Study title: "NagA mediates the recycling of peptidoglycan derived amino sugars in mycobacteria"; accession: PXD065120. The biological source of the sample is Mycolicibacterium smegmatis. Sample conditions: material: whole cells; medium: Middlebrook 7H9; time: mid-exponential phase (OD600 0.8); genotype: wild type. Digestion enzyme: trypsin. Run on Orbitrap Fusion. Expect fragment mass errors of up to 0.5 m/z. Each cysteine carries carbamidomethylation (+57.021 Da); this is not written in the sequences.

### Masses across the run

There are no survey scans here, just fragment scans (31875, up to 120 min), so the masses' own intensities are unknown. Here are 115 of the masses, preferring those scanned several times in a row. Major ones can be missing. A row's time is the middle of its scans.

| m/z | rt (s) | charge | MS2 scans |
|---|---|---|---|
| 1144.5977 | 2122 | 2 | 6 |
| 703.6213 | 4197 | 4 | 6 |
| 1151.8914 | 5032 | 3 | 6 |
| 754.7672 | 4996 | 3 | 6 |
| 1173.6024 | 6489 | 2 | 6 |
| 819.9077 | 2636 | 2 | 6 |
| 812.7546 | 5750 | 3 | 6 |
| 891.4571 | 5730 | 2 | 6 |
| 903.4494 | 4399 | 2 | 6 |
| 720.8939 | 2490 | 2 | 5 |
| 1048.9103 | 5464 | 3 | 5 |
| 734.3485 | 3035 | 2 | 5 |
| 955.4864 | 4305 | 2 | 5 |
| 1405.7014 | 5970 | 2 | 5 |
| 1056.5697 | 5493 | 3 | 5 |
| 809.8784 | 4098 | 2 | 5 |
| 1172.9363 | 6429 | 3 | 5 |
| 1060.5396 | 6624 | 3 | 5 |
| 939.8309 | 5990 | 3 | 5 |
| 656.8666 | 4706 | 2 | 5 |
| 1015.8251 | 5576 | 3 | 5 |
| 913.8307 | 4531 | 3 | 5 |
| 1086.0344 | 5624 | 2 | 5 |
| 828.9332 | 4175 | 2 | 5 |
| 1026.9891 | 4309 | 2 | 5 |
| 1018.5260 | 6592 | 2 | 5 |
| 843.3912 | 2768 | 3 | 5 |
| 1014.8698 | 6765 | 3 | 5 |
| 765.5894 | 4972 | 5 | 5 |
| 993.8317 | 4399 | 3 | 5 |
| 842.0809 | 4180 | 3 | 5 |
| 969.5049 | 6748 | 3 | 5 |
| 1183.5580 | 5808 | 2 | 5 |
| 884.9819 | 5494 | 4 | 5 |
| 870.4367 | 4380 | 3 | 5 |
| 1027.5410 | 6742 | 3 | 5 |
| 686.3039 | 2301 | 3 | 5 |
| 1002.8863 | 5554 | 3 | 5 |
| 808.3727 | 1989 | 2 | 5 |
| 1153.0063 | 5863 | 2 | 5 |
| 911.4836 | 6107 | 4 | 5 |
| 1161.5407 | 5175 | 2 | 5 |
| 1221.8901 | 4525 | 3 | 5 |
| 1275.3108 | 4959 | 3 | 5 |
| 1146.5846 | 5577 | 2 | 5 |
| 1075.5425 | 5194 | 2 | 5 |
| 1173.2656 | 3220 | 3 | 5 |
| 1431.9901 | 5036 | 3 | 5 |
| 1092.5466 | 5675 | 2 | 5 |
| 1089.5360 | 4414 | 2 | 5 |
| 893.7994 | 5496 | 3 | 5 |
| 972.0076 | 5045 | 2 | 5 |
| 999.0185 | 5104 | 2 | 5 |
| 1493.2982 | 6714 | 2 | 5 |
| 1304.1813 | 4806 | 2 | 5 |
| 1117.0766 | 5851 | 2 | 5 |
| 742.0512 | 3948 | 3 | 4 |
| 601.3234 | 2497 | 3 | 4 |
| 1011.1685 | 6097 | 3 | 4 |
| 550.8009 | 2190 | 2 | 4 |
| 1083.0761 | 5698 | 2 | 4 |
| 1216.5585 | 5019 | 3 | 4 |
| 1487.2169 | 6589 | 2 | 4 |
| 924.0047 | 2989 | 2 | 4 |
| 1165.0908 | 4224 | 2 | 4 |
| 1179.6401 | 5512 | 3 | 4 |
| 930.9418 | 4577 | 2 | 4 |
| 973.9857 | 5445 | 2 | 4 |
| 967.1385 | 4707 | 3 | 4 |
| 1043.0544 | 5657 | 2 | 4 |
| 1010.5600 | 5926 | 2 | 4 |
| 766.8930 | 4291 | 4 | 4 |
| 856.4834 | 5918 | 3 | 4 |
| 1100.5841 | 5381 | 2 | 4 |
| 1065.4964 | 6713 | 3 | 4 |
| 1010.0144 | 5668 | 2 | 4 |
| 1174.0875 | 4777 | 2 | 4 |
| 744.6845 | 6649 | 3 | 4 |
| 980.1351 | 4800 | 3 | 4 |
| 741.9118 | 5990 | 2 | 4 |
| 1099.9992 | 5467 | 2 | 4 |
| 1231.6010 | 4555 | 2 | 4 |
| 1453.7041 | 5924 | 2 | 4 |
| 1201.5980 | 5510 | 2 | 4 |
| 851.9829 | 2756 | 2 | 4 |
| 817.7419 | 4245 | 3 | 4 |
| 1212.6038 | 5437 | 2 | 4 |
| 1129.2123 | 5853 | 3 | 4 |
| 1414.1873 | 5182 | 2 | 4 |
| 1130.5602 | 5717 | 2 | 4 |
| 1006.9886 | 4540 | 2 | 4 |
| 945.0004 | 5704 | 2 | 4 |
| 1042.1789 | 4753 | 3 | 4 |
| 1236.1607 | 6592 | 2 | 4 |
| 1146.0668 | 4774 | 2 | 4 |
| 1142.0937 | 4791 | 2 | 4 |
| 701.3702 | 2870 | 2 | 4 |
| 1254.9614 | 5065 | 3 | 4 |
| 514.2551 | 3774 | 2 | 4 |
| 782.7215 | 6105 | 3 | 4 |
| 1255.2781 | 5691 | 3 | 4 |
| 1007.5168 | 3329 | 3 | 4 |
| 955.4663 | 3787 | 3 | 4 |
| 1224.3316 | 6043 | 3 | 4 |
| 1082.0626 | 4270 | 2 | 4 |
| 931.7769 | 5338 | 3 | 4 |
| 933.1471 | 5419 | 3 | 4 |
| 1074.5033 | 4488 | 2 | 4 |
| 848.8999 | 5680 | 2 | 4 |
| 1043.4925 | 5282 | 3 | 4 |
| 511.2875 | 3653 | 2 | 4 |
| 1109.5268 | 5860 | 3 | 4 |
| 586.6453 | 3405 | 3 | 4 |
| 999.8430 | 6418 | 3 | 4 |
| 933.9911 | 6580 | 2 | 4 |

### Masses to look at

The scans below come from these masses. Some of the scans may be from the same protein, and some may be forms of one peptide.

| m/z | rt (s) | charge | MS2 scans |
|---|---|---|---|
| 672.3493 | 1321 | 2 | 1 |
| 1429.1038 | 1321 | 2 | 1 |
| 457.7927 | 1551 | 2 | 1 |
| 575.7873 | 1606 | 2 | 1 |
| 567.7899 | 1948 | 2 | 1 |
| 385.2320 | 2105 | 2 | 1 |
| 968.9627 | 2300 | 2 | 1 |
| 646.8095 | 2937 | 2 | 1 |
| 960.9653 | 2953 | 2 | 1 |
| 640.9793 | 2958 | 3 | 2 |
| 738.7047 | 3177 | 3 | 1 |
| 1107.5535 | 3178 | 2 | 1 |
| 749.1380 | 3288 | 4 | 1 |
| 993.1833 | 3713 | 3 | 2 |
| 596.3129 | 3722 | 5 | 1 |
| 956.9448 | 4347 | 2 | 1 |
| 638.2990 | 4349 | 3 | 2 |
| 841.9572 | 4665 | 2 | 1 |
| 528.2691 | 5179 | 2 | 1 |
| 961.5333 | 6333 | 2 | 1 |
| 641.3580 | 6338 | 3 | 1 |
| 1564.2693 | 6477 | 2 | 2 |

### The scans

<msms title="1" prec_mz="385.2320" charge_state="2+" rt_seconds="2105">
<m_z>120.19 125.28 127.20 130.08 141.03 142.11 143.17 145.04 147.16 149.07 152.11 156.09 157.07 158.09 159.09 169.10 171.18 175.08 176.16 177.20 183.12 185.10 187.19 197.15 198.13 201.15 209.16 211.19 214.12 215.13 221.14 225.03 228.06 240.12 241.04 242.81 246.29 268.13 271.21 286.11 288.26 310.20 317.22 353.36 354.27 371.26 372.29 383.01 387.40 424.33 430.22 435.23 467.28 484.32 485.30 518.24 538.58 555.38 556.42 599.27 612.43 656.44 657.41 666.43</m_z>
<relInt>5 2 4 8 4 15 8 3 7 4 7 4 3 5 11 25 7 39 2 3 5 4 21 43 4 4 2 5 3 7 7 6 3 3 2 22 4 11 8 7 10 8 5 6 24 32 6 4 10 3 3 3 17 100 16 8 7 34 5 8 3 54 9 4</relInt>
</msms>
Labelled peaks: 484.32 [y4]; 656.44 [y6]; 175.08 [y1]; 371.26 [y3]; 354.27 [y3-NH3]; 242.81 [y4 2+]; 467.28 [y4-NH3]; 485.30 [y4 isotope]; 268.13 [b3-H2O]; 657.41 [y6 isotope]; 599.27 [y5]; 171.18 [b2]; 286.11 [b3]; 372.29 [y3 isotope]; 158.09 [y1-NH3]
Best match: IGDLPVR
Reliability: 99%
Source protein: Phosphoglycerate mutase family protein (MSMEG_4193, A0QZY4)

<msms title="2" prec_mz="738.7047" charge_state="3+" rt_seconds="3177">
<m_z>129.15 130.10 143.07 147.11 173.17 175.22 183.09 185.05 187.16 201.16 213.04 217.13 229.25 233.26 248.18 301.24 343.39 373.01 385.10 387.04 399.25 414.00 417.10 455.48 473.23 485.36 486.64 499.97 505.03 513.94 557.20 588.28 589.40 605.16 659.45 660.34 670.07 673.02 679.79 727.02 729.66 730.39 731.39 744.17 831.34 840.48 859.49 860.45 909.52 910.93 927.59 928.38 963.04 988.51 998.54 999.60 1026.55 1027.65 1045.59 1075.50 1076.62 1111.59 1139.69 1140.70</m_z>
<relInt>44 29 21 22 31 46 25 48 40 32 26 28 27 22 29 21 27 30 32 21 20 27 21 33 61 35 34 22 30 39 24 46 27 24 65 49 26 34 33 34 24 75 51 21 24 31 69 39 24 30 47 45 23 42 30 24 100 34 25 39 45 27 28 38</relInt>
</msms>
Labelled peaks: 1026.55 [b10]; 730.39 [y7]; 859.49 [y8]; 659.45 [y6]; 473.23 [y4]; 185.05 [b2]; 927.59 [b9]; 588.28 [y5]; 175.22 [y1]; 988.51 [y9]; 513.94 [b10 2+]; 860.45 [y8 isotope]; 1075.50 [y10]; 1027.65 [b10 isotope]; 385.10 [b4]; 840.48 [b8]; 1139.69 [b11]; 229.25 [y2-NH3]; 909.52 [b9-H2O]
Best match: LAEARPSDSVLSEEAADNLAR
Reliability: 99%
Source protein: 3'(2'),5-bisphosphonucleoside 3'(2')-phosphohydrolase (cysQ, I7FGK6)

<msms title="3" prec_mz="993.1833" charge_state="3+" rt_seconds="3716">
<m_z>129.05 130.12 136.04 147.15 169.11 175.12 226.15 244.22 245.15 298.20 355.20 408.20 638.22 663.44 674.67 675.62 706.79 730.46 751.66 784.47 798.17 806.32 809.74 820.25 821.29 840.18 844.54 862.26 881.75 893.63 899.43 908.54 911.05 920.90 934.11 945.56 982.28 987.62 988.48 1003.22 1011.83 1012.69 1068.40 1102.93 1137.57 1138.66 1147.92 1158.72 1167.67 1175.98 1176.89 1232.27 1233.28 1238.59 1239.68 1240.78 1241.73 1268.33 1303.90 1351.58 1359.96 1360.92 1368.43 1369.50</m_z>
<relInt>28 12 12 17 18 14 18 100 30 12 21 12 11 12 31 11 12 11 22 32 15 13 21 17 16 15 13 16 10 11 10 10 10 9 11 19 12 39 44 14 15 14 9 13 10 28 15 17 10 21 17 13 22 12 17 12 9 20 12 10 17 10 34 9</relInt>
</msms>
Labelled peaks: 244.22 [y2]; 988.48 [b8-H2O]; 987.62 [precursor-H2O 3+]; 784.47 [b21 3+]; 674.67 [b17 3+]; 129.05 [y1-H2O]; 751.66 [b12 2+]; 1175.98 [b21 2+]; 355.20 [y3-H2O]; 226.15 [y2-H2O]; 147.15 [y1]; 820.25 [b13 2+]; 862.26 [y24 3+ or b14-NH3 2+]; 1011.83 [b17 2+]; 1232.27 [b22 2+]; 663.44 [b5]; 136.04 [imm Y]; 1238.59 [y13]; 1137.57 [b9]; 920.90 [y18 2+]; 1068.40 [b18 2+]
Best match: YTELRPFVMHINHTGPQLSAGLAAEPK
Reliability: 99%
Source protein: Phosphoglycerate mutase family protein (MSMEG_4193, A0QZY4)

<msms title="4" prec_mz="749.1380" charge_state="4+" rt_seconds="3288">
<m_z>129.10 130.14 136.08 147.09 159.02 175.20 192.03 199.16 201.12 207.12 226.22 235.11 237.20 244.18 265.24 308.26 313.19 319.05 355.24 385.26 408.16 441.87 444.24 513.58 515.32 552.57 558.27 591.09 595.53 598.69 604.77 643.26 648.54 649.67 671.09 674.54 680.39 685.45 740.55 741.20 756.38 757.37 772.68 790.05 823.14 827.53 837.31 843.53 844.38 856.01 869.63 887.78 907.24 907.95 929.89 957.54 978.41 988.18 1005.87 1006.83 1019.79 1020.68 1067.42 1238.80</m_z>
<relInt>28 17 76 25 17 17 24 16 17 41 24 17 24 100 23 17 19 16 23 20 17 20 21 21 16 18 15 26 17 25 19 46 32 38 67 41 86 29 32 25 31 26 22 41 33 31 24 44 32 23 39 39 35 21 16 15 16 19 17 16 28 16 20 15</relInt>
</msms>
Compared with scan 3, the neutral mass is about 15.99 Da heavier. The peaks in common include scan 3's y1, y2 and y13. Moved by the same mass, divided by the ion's charge: that scan's b17 2+ to 1019.79, b17 3+ to 680.39.
Labelled peaks: 244.18 [y2]; 680.39 [b17 3+]; 136.08 [imm Y]; 843.53 [y9]; 869.63 [b14-H2O 2+]; 907.24 [b15 2+]; 756.38 [y8]; 827.53 [b22 3+ or b13 2+]; 685.45 [y7]; 1019.79 [b17 2+]; 129.10 [y1-H2O]; 147.09 [y1]; 237.20 [a2]; 226.22 [y2-H2O]; 265.24 [b2]; 355.24 [y3-H2O]; 444.24 [y4]; 552.57 [b13 3+]; 515.32 [y5]; 1238.80 [y13]
Best match: YTELRPFVM[Oxidation]HINHTGPQLSAGLAAEPK
Reliability: 99%
Source protein: Phosphoglycerate mutase family protein (MSMEG_4193, A0QZY4)

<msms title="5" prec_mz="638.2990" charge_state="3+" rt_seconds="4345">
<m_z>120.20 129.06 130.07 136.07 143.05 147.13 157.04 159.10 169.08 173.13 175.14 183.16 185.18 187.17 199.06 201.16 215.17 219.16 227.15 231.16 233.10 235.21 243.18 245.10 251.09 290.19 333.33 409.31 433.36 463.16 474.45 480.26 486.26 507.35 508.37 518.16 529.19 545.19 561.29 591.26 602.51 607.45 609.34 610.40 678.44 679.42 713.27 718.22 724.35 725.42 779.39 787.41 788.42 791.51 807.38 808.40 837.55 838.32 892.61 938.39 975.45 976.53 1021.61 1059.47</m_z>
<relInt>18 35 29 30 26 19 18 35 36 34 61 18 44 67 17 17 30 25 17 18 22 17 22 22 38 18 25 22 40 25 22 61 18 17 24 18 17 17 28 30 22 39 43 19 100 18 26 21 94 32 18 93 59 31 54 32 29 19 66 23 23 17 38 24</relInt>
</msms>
Labelled peaks: 678.44 [b5]; 724.35 [y6]; 480.26 [y4]; 175.14 [y1]; 807.38 [b6]; 609.34 [y5]; 251.09 [a2]; 159.10 [imm W]; 725.42 [y6 isotope]; 808.40 [b6 isotope]; 136.07 [imm Y]; 837.55 [y7]; 333.33 [y3]; 938.39 [y8]; 975.45 [b8]; 245.10 [y2-NH3]; 610.40 [y5 isotope]; 679.42 [b5 isotope]; 779.39 [a6]; 120.20 [imm F]; 976.53 [b8 isotope]
Best match: DYWRGEPATLDEFASR
Reliability: 99%
Source protein: Glycogen debranching enzyme GlgX (glgX, I7GFV2)

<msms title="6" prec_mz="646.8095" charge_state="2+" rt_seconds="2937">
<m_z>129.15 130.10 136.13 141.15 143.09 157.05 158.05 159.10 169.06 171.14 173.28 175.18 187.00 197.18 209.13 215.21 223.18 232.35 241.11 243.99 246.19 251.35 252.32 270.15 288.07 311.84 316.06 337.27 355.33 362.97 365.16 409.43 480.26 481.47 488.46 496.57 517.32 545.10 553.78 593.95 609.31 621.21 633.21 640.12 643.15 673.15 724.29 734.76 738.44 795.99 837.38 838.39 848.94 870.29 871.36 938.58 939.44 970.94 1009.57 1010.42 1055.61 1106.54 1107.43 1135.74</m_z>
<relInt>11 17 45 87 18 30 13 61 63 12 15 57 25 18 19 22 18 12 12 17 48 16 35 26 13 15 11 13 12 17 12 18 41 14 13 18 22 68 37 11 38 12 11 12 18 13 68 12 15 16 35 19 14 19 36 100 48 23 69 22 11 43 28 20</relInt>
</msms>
Against scan 5, the neutral mass is about 620.27 Da lighter. The peaks in common include scan 5's y1, y4, y5, y6, y7 and y8. Moved by the same mass: scan 5's b6 to 187.00 (b2 here).
Labelled peaks: 938.58 [y8]; 1009.57 [y9]; 724.29 [y6]; 169.06 [b2-H2O]; 159.10 [a2]; 175.18 [y1]; 939.44 [y8 isotope]; 1106.54 [y10]; 480.26 [y4]; 609.31 [y5]; 553.78 [y10 2+]; 837.38 [y7]; 157.05 [y1-H2O]; 1107.43 [y10 isotope]; 187.00 [b2]; 1010.42 [y9 isotope]; 838.39 [y7 isotope]; 362.97 [y6 2+]
Best match: GEPATLDEFASR
Reliability: 99%
Source protein: Glycogen debranching enzyme GlgX (glgX, I7GFV2)

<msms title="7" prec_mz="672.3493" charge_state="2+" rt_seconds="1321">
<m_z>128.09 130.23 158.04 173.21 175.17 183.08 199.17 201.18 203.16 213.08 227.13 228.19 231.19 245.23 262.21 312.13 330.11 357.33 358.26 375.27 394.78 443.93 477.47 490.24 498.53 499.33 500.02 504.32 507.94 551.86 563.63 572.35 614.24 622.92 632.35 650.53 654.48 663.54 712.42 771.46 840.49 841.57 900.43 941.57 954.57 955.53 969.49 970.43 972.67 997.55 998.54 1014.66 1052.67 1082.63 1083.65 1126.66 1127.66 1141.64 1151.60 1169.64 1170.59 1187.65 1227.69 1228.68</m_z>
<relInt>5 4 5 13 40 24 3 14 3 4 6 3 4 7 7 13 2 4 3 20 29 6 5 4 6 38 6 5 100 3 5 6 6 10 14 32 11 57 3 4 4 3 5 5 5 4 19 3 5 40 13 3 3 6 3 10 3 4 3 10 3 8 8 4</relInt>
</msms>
Labelled peaks: 663.54 [precursor-H2O 2+]; 175.17 [y1]; 375.27 [b4]; 969.49 [y9]; 632.35 [b7]; 1169.64 [b12]; 262.21 [y2]; 245.23 [y2-NH3]; 614.24 [b7-H2O]; 1082.63 [b11]; 490.24 [b5]; 1141.64 [a12]; 1170.59 [b12 isotope]; 970.43 [y9 isotope]; 1083.65 [b11 isotope]; 712.42 [y6]; 1151.60 [b12-H2O]
Best match: SVTSDAAVTLHSR
Reliability: 45%
Source protein: Protein nucleotidyltransferase YdiU (ydiU, A0QV47), if the peptide is right

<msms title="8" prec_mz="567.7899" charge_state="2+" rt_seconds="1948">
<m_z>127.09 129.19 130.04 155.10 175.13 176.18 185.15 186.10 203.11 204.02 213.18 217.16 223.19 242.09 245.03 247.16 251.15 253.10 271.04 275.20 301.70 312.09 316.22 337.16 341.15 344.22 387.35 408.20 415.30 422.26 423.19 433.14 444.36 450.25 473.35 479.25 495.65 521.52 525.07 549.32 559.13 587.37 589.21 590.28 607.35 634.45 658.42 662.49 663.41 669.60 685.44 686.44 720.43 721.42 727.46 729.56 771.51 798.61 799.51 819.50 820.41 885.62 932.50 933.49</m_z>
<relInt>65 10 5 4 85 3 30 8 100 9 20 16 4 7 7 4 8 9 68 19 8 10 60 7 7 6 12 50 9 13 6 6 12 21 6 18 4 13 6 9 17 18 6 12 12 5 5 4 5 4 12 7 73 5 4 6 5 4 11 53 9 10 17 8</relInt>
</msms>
Labelled peaks: 203.11 [b2]; 175.13 [a2]; 720.43 [y6]; 271.04 [y2]; 316.22 [b3]; 819.50 [y7]; 408.20 [y3]; 185.15 [b2-H2O]; 479.25 [y4]; 932.50 [y8]; 559.13 [precursor-H2O 2+]; 387.35 [a4]; 607.35 [y5]; 590.28 [y5-NH3]; 820.41 [y7 isotope]; 415.30 [b4]; 253.10 [y2-H2O]; 933.49 [y8 isotope]; 589.21 [y5-H2O]; 721.42 [y6 isotope]; 727.46 [b7]
Best match: AMLVLQAHHD
Reliability: 99%
Source protein: Glycogen debranching enzyme GlgX (glgX, I7GFV2)

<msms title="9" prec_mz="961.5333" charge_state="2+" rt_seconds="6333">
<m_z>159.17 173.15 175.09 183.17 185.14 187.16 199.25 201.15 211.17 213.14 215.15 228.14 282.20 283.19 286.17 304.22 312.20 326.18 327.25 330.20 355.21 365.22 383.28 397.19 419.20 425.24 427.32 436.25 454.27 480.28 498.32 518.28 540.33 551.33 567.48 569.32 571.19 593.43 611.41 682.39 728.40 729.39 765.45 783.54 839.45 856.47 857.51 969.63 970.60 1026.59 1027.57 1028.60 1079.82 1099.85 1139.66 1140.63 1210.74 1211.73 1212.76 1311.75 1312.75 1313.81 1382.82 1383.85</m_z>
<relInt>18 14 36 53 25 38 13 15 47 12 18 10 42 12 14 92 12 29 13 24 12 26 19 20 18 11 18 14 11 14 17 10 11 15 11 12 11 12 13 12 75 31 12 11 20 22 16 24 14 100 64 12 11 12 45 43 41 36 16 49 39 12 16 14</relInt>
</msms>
Labelled peaks: 1026.59 [y9]; 304.22 [y2]; 728.40 [y6]; 1027.57 [y9 isotope]; 1311.75 [y12]; 1139.66 [y10]; 1210.74 [y11]; 1312.75 [y12 isotope]; 187.16 [a2]; 175.09 [y1]; 1211.73 [y11 isotope]; 729.39 [y6 isotope]; 330.20 [b3]; 969.63 [y8]; 856.47 [y7]; 839.45 [y7-NH3]; 427.32 [b4]; 419.20 [y3]; 215.15 [b2]; 1382.82 [y13]; 1383.85 [y13 isotope]; 970.60 [y8 isotope]; 286.17 [y2-H2O]; 611.41 [b6]; 765.45 [b8-H2O]; 593.43 [b6-H2O]; 312.20 [b3-H2O]; 540.33 [b5]; 783.54 [b8]; 518.28 [y4]
Best match: TIDPLATALGLQPIVDER
Reliability: 99%
Source protein: Phosphoglycerate mutase family protein (MSMEG_4193, A0QZY4)

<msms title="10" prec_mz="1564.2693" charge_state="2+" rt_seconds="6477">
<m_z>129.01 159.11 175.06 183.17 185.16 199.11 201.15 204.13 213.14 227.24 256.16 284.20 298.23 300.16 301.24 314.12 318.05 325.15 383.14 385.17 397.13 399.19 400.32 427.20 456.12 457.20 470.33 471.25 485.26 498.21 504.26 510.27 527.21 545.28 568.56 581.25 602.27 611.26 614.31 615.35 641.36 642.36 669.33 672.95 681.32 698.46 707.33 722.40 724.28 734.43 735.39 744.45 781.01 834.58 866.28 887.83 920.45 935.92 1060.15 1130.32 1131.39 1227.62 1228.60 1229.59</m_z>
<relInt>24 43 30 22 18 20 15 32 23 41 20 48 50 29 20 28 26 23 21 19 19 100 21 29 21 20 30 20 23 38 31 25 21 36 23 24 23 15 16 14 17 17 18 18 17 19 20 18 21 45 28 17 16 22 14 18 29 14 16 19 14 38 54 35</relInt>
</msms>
Labelled peaks: 298.23 [b3]; 734.43 [y6]; 159.11 [imm W]; 227.24 [b2]; 1227.62 [y10]; 204.13 [y2]; 504.26 [y4]; 300.16 [y3-H2O]; 920.45 [y7]; 427.20 [b4]; 318.05 [y3]; 129.01 [y1-H2O]; 199.11 [a2]
Best match: LIAEPWDVGPGGYQVGNFPPLWTEWNGK
Reliability: 90%
Source protein: Glycogen debranching enzyme GlgX (glgX, I7GFV2)

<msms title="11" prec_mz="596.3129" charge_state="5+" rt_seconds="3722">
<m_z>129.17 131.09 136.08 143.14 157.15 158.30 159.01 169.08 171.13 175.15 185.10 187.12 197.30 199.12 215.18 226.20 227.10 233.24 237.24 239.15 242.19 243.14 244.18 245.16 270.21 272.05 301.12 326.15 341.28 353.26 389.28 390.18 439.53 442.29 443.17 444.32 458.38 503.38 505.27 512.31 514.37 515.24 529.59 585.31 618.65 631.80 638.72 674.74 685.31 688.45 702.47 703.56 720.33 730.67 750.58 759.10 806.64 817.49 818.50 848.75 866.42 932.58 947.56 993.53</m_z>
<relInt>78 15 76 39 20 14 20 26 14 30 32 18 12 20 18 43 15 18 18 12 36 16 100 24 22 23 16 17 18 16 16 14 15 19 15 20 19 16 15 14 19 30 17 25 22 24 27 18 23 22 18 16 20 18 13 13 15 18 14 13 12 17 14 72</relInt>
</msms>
Against scan 4, the neutral mass is about 15.99 Da lighter. The peaks in common include scan 4's y2, y4, y5 and y7.
Labelled peaks: 244.18 [y2]; 129.17 [y1-H2O]; 136.08 [imm Y]; 226.20 [y2-H2O]; 515.24 [y5]; 685.31 [y7]; 444.32 [y4]; 947.56 [b16 2+]
Best match: YTELRPFVMHINHTGPQLSAGLAAEPK
Reliability: 90%
Source protein: Phosphoglycerate mutase family protein (MSMEG_4193, A0QZY4)

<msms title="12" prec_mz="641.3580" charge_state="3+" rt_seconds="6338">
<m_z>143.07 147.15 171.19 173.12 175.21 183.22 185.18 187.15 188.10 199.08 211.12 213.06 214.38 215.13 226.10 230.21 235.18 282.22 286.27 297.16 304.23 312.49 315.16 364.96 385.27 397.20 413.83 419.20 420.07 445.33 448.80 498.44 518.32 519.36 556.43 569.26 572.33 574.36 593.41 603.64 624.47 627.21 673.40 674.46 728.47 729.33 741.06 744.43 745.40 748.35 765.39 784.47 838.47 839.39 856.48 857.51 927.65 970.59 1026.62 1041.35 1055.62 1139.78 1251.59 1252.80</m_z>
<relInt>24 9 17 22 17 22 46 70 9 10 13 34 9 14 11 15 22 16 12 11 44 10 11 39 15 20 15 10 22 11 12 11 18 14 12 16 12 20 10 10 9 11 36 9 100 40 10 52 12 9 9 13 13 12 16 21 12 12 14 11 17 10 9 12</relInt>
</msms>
Same neutral mass as scan 9, in a different charge state and at about the same time. Recurring here: that scan's y1, y2, y3, y4, y6, y7, y9 and y10.
Labelled peaks: 728.47 [y6]; 187.15 [a2]; 304.23 [y2]; 729.33 [y6 isotope]; 364.96 [y6 2+]; 518.32 [y4]; 175.21 [y1]; 856.48 [y7]; 215.13 [b2]; 1026.62 [y9]; 838.47 [y7-H2O]; 448.80 [b9 2+]; 593.41 [b6-H2O]; 419.20 [y3]; 1139.78 [y10]; 765.39 [b8-H2O]; 748.35 [y14 2+]
Best match: TIDPLATALGLQPIVDER
Reliability: 99%
Source protein: Phosphoglycerate mutase family protein (MSMEG_4193, A0QZY4)

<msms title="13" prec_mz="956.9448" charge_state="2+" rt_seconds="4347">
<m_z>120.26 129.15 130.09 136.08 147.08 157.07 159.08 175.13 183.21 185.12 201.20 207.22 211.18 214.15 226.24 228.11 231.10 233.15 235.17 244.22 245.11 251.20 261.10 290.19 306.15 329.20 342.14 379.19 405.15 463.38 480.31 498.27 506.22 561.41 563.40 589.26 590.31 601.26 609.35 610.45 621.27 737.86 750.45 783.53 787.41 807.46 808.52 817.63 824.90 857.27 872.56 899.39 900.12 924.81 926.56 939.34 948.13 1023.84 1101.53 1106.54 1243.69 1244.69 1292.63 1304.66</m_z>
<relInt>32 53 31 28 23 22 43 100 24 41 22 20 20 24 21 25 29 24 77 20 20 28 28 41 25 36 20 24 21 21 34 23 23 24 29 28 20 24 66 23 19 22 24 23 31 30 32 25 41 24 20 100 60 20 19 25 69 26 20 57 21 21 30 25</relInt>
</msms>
Same neutral mass as scan 5, in a different charge state and at about the same time. Shared peaks include scan 5's b6, y1, y4 and y5.
Labelled peaks: 175.13 [y1]; 899.39 [y15 2+]; 948.13 [precursor-H2O 2+]; 609.35 [y5]; 1106.54 [y10]; 159.08 [imm W]; 480.31 [y4]; 120.26 [imm F]; 1292.63 [y12]; 807.46 [b6]; 251.20 [a2]; 261.10 [b2-H2O]; 136.08 [imm Y]; 1304.66 [b11]; 610.45 [y5 isotope]; 157.07 [y1-H2O]; 245.11 [y2-NH3]; 244.22 [y2-H2O]; 621.27 [b4]
Best match: DYWRGEPATLDEFASR
Reliability: 90%
Source protein: Glycogen debranching enzyme GlgX (glgX, I7GFV2)

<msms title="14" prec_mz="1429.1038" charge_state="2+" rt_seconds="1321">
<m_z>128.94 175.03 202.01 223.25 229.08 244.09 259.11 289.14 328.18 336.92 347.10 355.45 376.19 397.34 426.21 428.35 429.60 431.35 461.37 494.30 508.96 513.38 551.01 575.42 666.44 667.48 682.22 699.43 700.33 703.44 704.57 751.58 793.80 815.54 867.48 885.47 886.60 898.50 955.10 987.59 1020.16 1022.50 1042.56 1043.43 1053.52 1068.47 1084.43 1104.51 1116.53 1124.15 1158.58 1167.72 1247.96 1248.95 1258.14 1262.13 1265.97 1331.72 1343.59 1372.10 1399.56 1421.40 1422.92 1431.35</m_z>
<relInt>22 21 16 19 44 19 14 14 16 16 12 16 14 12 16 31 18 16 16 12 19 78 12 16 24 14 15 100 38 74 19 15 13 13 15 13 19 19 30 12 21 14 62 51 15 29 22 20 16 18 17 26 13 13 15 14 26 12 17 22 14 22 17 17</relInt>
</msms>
Labelled peaks: 699.43 [y6]; 513.38 [y4]; 1042.56 [y9]; 1043.43 [y9 isotope]; 229.08 [b2]; 700.33 [y6 isotope]; 955.10 [y17 2+]; 886.60 [y16 2+]; 1343.59 [y12]; 328.18 [b3]; 426.21 [y3]; 289.14 [y2]; 1022.50 [b18 2+]; 397.34 [b4-H2O]
Best match: DLVSYNEKHNEANGEDNNDGESHNR
Reliability: 99%
Source protein: Glycogen debranching enzyme GlgX (glgX, I7GFV2)

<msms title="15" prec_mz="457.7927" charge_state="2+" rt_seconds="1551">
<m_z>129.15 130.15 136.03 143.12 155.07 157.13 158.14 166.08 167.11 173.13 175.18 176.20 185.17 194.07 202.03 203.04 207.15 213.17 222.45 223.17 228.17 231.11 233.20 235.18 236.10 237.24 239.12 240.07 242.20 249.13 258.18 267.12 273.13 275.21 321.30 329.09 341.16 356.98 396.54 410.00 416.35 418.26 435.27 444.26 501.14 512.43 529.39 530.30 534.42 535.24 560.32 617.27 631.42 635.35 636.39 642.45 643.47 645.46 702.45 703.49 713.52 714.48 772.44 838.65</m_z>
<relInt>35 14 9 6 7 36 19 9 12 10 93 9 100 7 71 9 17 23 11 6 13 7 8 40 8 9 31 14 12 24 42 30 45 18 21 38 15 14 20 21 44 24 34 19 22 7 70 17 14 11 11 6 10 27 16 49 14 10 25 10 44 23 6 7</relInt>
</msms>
Labelled peaks: 175.18 [y1]; 202.03 [b2]; 529.39 [y4]; 642.45 [y5]; 273.13 [b3]; 713.52 [y6]; 416.35 [y3]; 157.13 [y1-H2O]; 714.48 [y6 isotope]; 530.30 [y4 isotope]; 643.47 [y5 isotope]; 512.43 [y4-NH3]
Best match: SNALILKR
Reliability: 99%
Source protein: 3'(2'),5-bisphosphonucleoside 3'(2')-phosphohydrolase (cysQ, I7FGK6)

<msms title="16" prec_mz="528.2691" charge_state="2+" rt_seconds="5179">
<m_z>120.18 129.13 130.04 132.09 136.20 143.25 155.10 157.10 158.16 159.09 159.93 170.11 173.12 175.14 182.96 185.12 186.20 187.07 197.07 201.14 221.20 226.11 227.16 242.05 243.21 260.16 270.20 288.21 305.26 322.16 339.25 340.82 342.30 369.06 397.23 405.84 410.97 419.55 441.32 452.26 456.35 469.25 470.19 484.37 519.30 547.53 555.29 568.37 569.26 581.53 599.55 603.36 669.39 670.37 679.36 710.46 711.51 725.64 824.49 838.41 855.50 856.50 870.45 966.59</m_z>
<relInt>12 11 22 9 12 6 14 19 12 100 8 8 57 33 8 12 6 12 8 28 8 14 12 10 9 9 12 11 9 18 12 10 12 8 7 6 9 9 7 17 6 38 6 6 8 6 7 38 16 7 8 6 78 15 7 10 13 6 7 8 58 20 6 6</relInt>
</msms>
Labelled peaks: 159.09 [imm W]; 669.39 [y5]; 855.50 [y6]; 173.12 [a2]; 469.25 [y3]; 568.37 [y4]; 175.14 [y1]; 201.14 [b2]; 856.50 [y6 isotope]; 157.10 [y1-H2O]; 322.16 [y2]; 452.26 [y3-NH3]; 670.37 [y5 isotope]; 120.18 [imm F]; 305.26 [y2-NH3]; 838.41 [y6-NH3]; 369.06 [b3-H2O]; 519.30 [precursor-H2O 2+]; 182.96 [b2-H2O]; 966.59 [y7-H2O]
Best match: AEWTVFFR
Reliability: 99%
Source protein: Transcriptional regulator, TetR family protein (MSMEG_0712, A0QQD2)

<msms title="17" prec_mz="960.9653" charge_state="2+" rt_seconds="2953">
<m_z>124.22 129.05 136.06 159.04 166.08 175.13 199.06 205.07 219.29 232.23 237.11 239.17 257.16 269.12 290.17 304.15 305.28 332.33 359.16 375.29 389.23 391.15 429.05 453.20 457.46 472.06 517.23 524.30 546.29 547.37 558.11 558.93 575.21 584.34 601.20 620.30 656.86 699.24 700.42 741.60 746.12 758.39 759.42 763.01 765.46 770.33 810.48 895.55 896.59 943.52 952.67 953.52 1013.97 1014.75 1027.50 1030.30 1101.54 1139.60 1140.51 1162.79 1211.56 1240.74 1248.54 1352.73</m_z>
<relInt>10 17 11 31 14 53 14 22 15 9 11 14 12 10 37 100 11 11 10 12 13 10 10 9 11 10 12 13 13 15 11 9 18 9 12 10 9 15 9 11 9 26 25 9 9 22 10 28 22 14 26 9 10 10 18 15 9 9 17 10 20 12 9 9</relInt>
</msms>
Labelled peaks: 304.15 [y2]; 175.13 [y1]; 290.17 [b3]; 770.33 [y6-NH3]; 575.21 [y4]; 389.23 [b4]; 524.30 [a5]; 136.06 [imm Y]
Best match: SMAVYLNGQGIPDRDER
Reliability: 90%
Source protein: Glycogen debranching enzyme GlgX (glgX, I7GFV2)

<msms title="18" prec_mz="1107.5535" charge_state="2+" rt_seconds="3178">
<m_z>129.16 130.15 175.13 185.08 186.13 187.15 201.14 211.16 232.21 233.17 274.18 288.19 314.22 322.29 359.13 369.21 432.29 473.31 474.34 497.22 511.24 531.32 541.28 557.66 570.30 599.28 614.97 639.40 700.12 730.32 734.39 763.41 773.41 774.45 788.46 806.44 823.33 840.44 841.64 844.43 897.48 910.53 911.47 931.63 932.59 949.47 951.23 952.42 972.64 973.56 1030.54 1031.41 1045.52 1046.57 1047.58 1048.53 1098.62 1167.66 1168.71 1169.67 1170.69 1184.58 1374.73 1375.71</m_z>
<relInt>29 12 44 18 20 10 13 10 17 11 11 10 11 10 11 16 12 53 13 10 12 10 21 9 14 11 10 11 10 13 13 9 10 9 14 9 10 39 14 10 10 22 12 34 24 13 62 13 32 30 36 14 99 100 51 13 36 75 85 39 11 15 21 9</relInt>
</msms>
The same neutral mass as scan 2, in a different charge state and at about the same time. Shared peaks include that scan's b2, b8, y1, y4 and y7.
Labelled peaks: 951.23 [y18 2+]; 473.31 [y4]; 175.13 [y1]; 840.44 [b8]; 1098.62 [precursor-H2O 2+]; 910.53 [b9-NH3]; 1374.73 [y13]; 541.28 [b5]; 185.08 [b2]; 570.30 [y5-H2O or b11 2+]; 841.64 [b8 isotope]; 730.32 [y7]; 474.34 [y4 isotope]; 911.47 [b9-NH3 isotope]; 359.13 [y3]; 314.22 [b3]; 823.33 [b8-NH3]; 1375.71 [y13 isotope]
Best match: LAEARPSDSVLSEEAADNLAR
Reliability: 99%
Source protein: 3'(2'),5-bisphosphonucleoside 3'(2')-phosphohydrolase (cysQ, I7FGK6)

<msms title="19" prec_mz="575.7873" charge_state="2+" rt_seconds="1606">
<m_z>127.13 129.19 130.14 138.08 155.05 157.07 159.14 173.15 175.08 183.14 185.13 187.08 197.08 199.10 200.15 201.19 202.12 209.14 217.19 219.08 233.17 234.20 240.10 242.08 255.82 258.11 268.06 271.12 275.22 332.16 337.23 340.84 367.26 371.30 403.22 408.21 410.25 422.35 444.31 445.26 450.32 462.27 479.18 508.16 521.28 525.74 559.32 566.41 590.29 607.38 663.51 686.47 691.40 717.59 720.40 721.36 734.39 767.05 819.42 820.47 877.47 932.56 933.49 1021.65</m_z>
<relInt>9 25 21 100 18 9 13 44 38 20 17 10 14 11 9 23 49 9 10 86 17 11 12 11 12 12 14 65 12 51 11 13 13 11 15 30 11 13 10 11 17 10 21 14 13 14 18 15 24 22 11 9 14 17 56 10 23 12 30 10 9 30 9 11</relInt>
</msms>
Against scan 8, this peptide measures about 15.99 Da heavier. The peaks in common include scan 8's y2, y3, y4, y5, y6, y7 and y8. Moved by the same mass: that scan's b2 to 219.08, b3 to 332.16.
Labelled peaks: 219.08 [b2]; 271.12 [y2]; 720.40 [y6]; 332.16 [b3]; 819.42 [y7]; 932.56 [y8]; 408.21 [y3]; 607.38 [y5]; 479.18 [y4]; 403.22 [a4]; 410.25 [y7 2+]; 820.47 [y7 isotope]; 721.36 [y6 isotope]; 933.49 [y8 isotope]
Best match: AM[Oxidation]LVLQAHHD
Reliability: 99%
Source protein: Glycogen debranching enzyme GlgX (glgX, I7GFV2)

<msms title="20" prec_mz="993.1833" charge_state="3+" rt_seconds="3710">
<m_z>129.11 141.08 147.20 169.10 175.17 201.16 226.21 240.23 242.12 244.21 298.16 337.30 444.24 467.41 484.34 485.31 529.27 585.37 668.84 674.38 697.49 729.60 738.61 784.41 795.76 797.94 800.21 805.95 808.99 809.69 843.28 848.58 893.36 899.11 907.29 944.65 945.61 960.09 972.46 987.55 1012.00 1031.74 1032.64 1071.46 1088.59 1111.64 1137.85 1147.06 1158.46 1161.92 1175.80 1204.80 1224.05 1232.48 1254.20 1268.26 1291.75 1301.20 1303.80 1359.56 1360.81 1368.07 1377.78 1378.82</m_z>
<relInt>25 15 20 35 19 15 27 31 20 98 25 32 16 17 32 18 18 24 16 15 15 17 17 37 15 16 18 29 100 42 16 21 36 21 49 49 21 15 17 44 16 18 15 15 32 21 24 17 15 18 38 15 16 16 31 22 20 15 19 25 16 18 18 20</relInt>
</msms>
Same precursor as scan 3 and at about the same time. Shared peaks include scan 3's b17 2+, b21 2+, b21 3+, b22 2+, y1 and y2.
Labelled peaks: 244.21 [y2]; 944.65 [b26 3+]; 907.29 [b7]; 987.55 [precursor-H2O 3+]; 1175.80 [b21 2+]; 784.41 [b21 3+]; 226.21 [y2-H2O]; 129.11 [y1-H2O]; 1111.64 [b19 2+]; 899.11 [b15 2+]; 147.20 [y1]; 1368.07 [b25 2+]; 1147.06 [b20 2+]; 1012.00 [b17 2+]; 444.24 [y4]; 1232.48 [b22 2+]; 1158.46 [y22 2+]; 795.76 [y16 2+]
Best match: YTELRPFVMHINHTGPQLSAGLAAEPK
Reliability: 99%
Source protein: Phosphoglycerate mutase family protein (MSMEG_4193, A0QZY4)

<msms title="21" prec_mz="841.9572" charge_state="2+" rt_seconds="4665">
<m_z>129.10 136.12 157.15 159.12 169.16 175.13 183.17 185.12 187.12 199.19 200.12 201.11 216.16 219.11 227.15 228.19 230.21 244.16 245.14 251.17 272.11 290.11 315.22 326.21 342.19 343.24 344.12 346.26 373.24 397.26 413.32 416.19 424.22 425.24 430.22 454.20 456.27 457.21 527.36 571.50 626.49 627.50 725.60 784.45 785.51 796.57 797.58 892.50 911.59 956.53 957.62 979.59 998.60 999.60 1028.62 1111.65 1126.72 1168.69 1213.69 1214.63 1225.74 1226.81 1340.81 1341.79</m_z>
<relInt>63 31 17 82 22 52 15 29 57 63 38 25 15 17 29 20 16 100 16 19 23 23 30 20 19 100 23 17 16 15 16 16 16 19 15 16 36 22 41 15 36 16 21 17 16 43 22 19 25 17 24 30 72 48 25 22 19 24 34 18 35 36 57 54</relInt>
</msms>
Labelled peaks: 343.24 [y3 or b4]; 244.16 [b3]; 159.12 [a2]; 998.60 [y10]; 1340.81 [y14]; 187.12 [b2]; 1341.79 [y14 isotope]; 175.13 [y1]; 999.60 [y10 isotope]; 796.57 [y8]; 527.36 [y5]; 626.49 [y6]; 456.27 [y4 or y9 2+]; 1225.74 [y13]; 315.22 [a4]; 227.15 [b3-NH3]; 911.59 [y9]; 1168.69 [y12]; 169.16 [b2-H2O]; 797.58 [y8 isotope]; 1111.65 [y11]; 725.60 [y7]; 326.21 [y3-NH3 or b4-NH3]; 157.15 [y1-H2O]; 627.50 [y6 isotope]; 430.22 [a5]; 216.16 [a3]
Best match: SVGVDGGLSDAVVALPAR
Reliability: 99%
Source protein: 3'(2'),5-bisphosphonucleoside 3'(2')-phosphohydrolase (cysQ, I7FGK6)

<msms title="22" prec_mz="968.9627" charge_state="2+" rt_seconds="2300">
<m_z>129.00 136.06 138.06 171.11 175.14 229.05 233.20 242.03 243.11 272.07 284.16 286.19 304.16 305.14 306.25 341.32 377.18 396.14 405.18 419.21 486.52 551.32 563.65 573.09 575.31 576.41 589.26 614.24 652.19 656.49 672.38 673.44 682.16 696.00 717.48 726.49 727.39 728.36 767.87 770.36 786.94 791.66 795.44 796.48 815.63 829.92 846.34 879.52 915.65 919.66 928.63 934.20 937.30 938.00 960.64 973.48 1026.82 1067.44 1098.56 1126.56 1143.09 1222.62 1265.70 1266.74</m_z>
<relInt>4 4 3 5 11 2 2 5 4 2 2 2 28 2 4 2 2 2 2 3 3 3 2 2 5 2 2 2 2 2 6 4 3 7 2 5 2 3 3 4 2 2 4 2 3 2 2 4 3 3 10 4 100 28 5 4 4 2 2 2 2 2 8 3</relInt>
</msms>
Against scan 17, the neutral mass is about 15.99 Da heavier. Shared peaks include that scan's y1, y2 and y4. Shifted by that mass: scan 17's b3 to 306.25, b4 to 405.18.
Labelled peaks: 304.16 [y2]; 175.14 [y1]; 672.38 [y5-H2O]; 575.31 [y4]; 795.44 [b7]; 770.36 [y6-NH3]; 136.06 [imm Y]; 306.25 [b3]; 419.21 [y3]; 405.18 [b4]; 796.48 [b7 isotope]; 576.41 [y4 isotope]; 286.19 [y2-H2O]
Best match: SM[Oxidation]AVYLNGQGIPDRDER
Reliability: 99%
Source protein: Glycogen debranching enzyme GlgX (glgX, I7GFV2)

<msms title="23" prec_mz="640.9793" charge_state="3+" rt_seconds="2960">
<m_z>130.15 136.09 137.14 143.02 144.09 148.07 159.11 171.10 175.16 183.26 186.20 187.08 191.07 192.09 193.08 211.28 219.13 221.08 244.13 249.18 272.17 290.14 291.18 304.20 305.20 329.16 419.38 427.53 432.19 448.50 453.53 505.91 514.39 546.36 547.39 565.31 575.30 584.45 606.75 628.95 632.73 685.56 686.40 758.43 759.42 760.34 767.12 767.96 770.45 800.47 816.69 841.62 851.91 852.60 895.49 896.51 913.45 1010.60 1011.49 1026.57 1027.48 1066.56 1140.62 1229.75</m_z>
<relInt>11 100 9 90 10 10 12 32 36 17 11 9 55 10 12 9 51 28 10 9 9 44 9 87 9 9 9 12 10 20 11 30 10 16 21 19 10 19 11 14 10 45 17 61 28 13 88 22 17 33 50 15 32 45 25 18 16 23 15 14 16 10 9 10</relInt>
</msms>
The same neutral mass as scan 17, at another charge and at about the same time. The peaks in common include scan 17's b3, y1, y2 and y4.
Labelled peaks: 136.09 [imm Y]; 767.12 [y13 2+]; 304.20 [y2]; 191.07 [a2]; 219.13 [b2]; 816.69 [y14 2+]; 685.56 [y12 2+]; 290.14 [b3]; 175.16 [y1]; 800.47 [b15-H2O 2+]; 851.91 [y15 2+]; 770.45 [y6-NH3]; 628.95 [y11 2+]; 575.30 [y4]; 272.17 [b3-H2O]
Best match: SMAVYLNGQGIPDRDER
Reliability: 99%
Source protein: Glycogen debranching enzyme GlgX (glgX, I7GFV2)

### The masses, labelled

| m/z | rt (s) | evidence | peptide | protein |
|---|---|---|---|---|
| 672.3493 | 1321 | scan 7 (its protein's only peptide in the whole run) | SVTSDAAVTLHSR (only a guess) | ydiU, if the peptide is right (rests on one peptide) |
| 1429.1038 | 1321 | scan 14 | DLVSYNEKHNEANGEDNNDGESHNR | glgX |
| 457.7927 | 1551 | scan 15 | SNALILKR | cysQ |
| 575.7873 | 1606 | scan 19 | AM[Oxidation]LVLQAHHD | glgX |
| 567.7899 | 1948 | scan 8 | AMLVLQAHHD | glgX |
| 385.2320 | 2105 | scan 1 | IGDLPVR | Phosphoglycerate mutase family protein (A0QZY4) |
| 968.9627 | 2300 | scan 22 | SM[Oxidation]AVYLNGQGIPDRDER | glgX |
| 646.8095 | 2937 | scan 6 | GEPATLDEFASR | glgX |
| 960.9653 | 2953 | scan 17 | SMAVYLNGQGIPDRDER | glgX |
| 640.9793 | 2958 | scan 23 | SMAVYLNGQGIPDRDER | glgX |
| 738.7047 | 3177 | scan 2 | LAEARPSDSVLSEEAADNLAR | cysQ |
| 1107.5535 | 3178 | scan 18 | LAEARPSDSVLSEEAADNLAR | cysQ |
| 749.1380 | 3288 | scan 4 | YTELRPFVM[Oxidation]HINHTGPQLSAGLAAEPK | Phosphoglycerate mutase family protein (A0QZY4) |
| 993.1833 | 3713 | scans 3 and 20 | YTELRPFVMHINHTGPQLSAGLAAEPK | Phosphoglycerate mutase family protein (A0QZY4) |
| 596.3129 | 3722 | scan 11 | YTELRPFVMHINHTGPQLSAGLAAEPK | Phosphoglycerate mutase family protein (A0QZY4) |
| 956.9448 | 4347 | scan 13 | DYWRGEPATLDEFASR | glgX |
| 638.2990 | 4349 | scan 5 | DYWRGEPATLDEFASR | glgX |
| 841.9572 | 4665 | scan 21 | SVGVDGGLSDAVVALPAR | cysQ |
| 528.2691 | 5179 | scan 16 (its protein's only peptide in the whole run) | AEWTVFFR | Transcriptional regulator, TetR family protein (A0QQD2) (rests on one peptide) |
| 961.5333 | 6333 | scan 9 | TIDPLATALGLQPIVDER | Phosphoglycerate mutase family protein (A0QZY4) |
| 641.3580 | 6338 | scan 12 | TIDPLATALGLQPIVDER | Phosphoglycerate mutase family protein (A0QZY4) |
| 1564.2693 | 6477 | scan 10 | LIAEPWDVGPGGYQVGNFPPLWTEWNGK | glgX |

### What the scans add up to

- Scans 1, 3, 4, 9, 11, 12 and 20: 3 peptides of Phosphoglycerate mutase family protein (MSMEG_4193, A0QZY4). These scans cover residues 43-49, 62-79 and 187-213 of its 223 residues.
- Scans 2, 15, 18 and 21: 3 peptides of 3'(2'),5-bisphosphonucleoside 3'(2')-phosphohydrolase (cysQ, I7FGK6). These scans cover residues 43-71 and 107-124 of its 253 residues.
- Scans 5, 6, 8, 10, 13, 14, 17, 19, 22 and 23: 6 peptides of Glycogen debranching enzyme GlgX (glgX, I7GFV2). These scans cover residues 380-407, 414-429, 461-485, 620-636 and 696-705 of its 705 residues.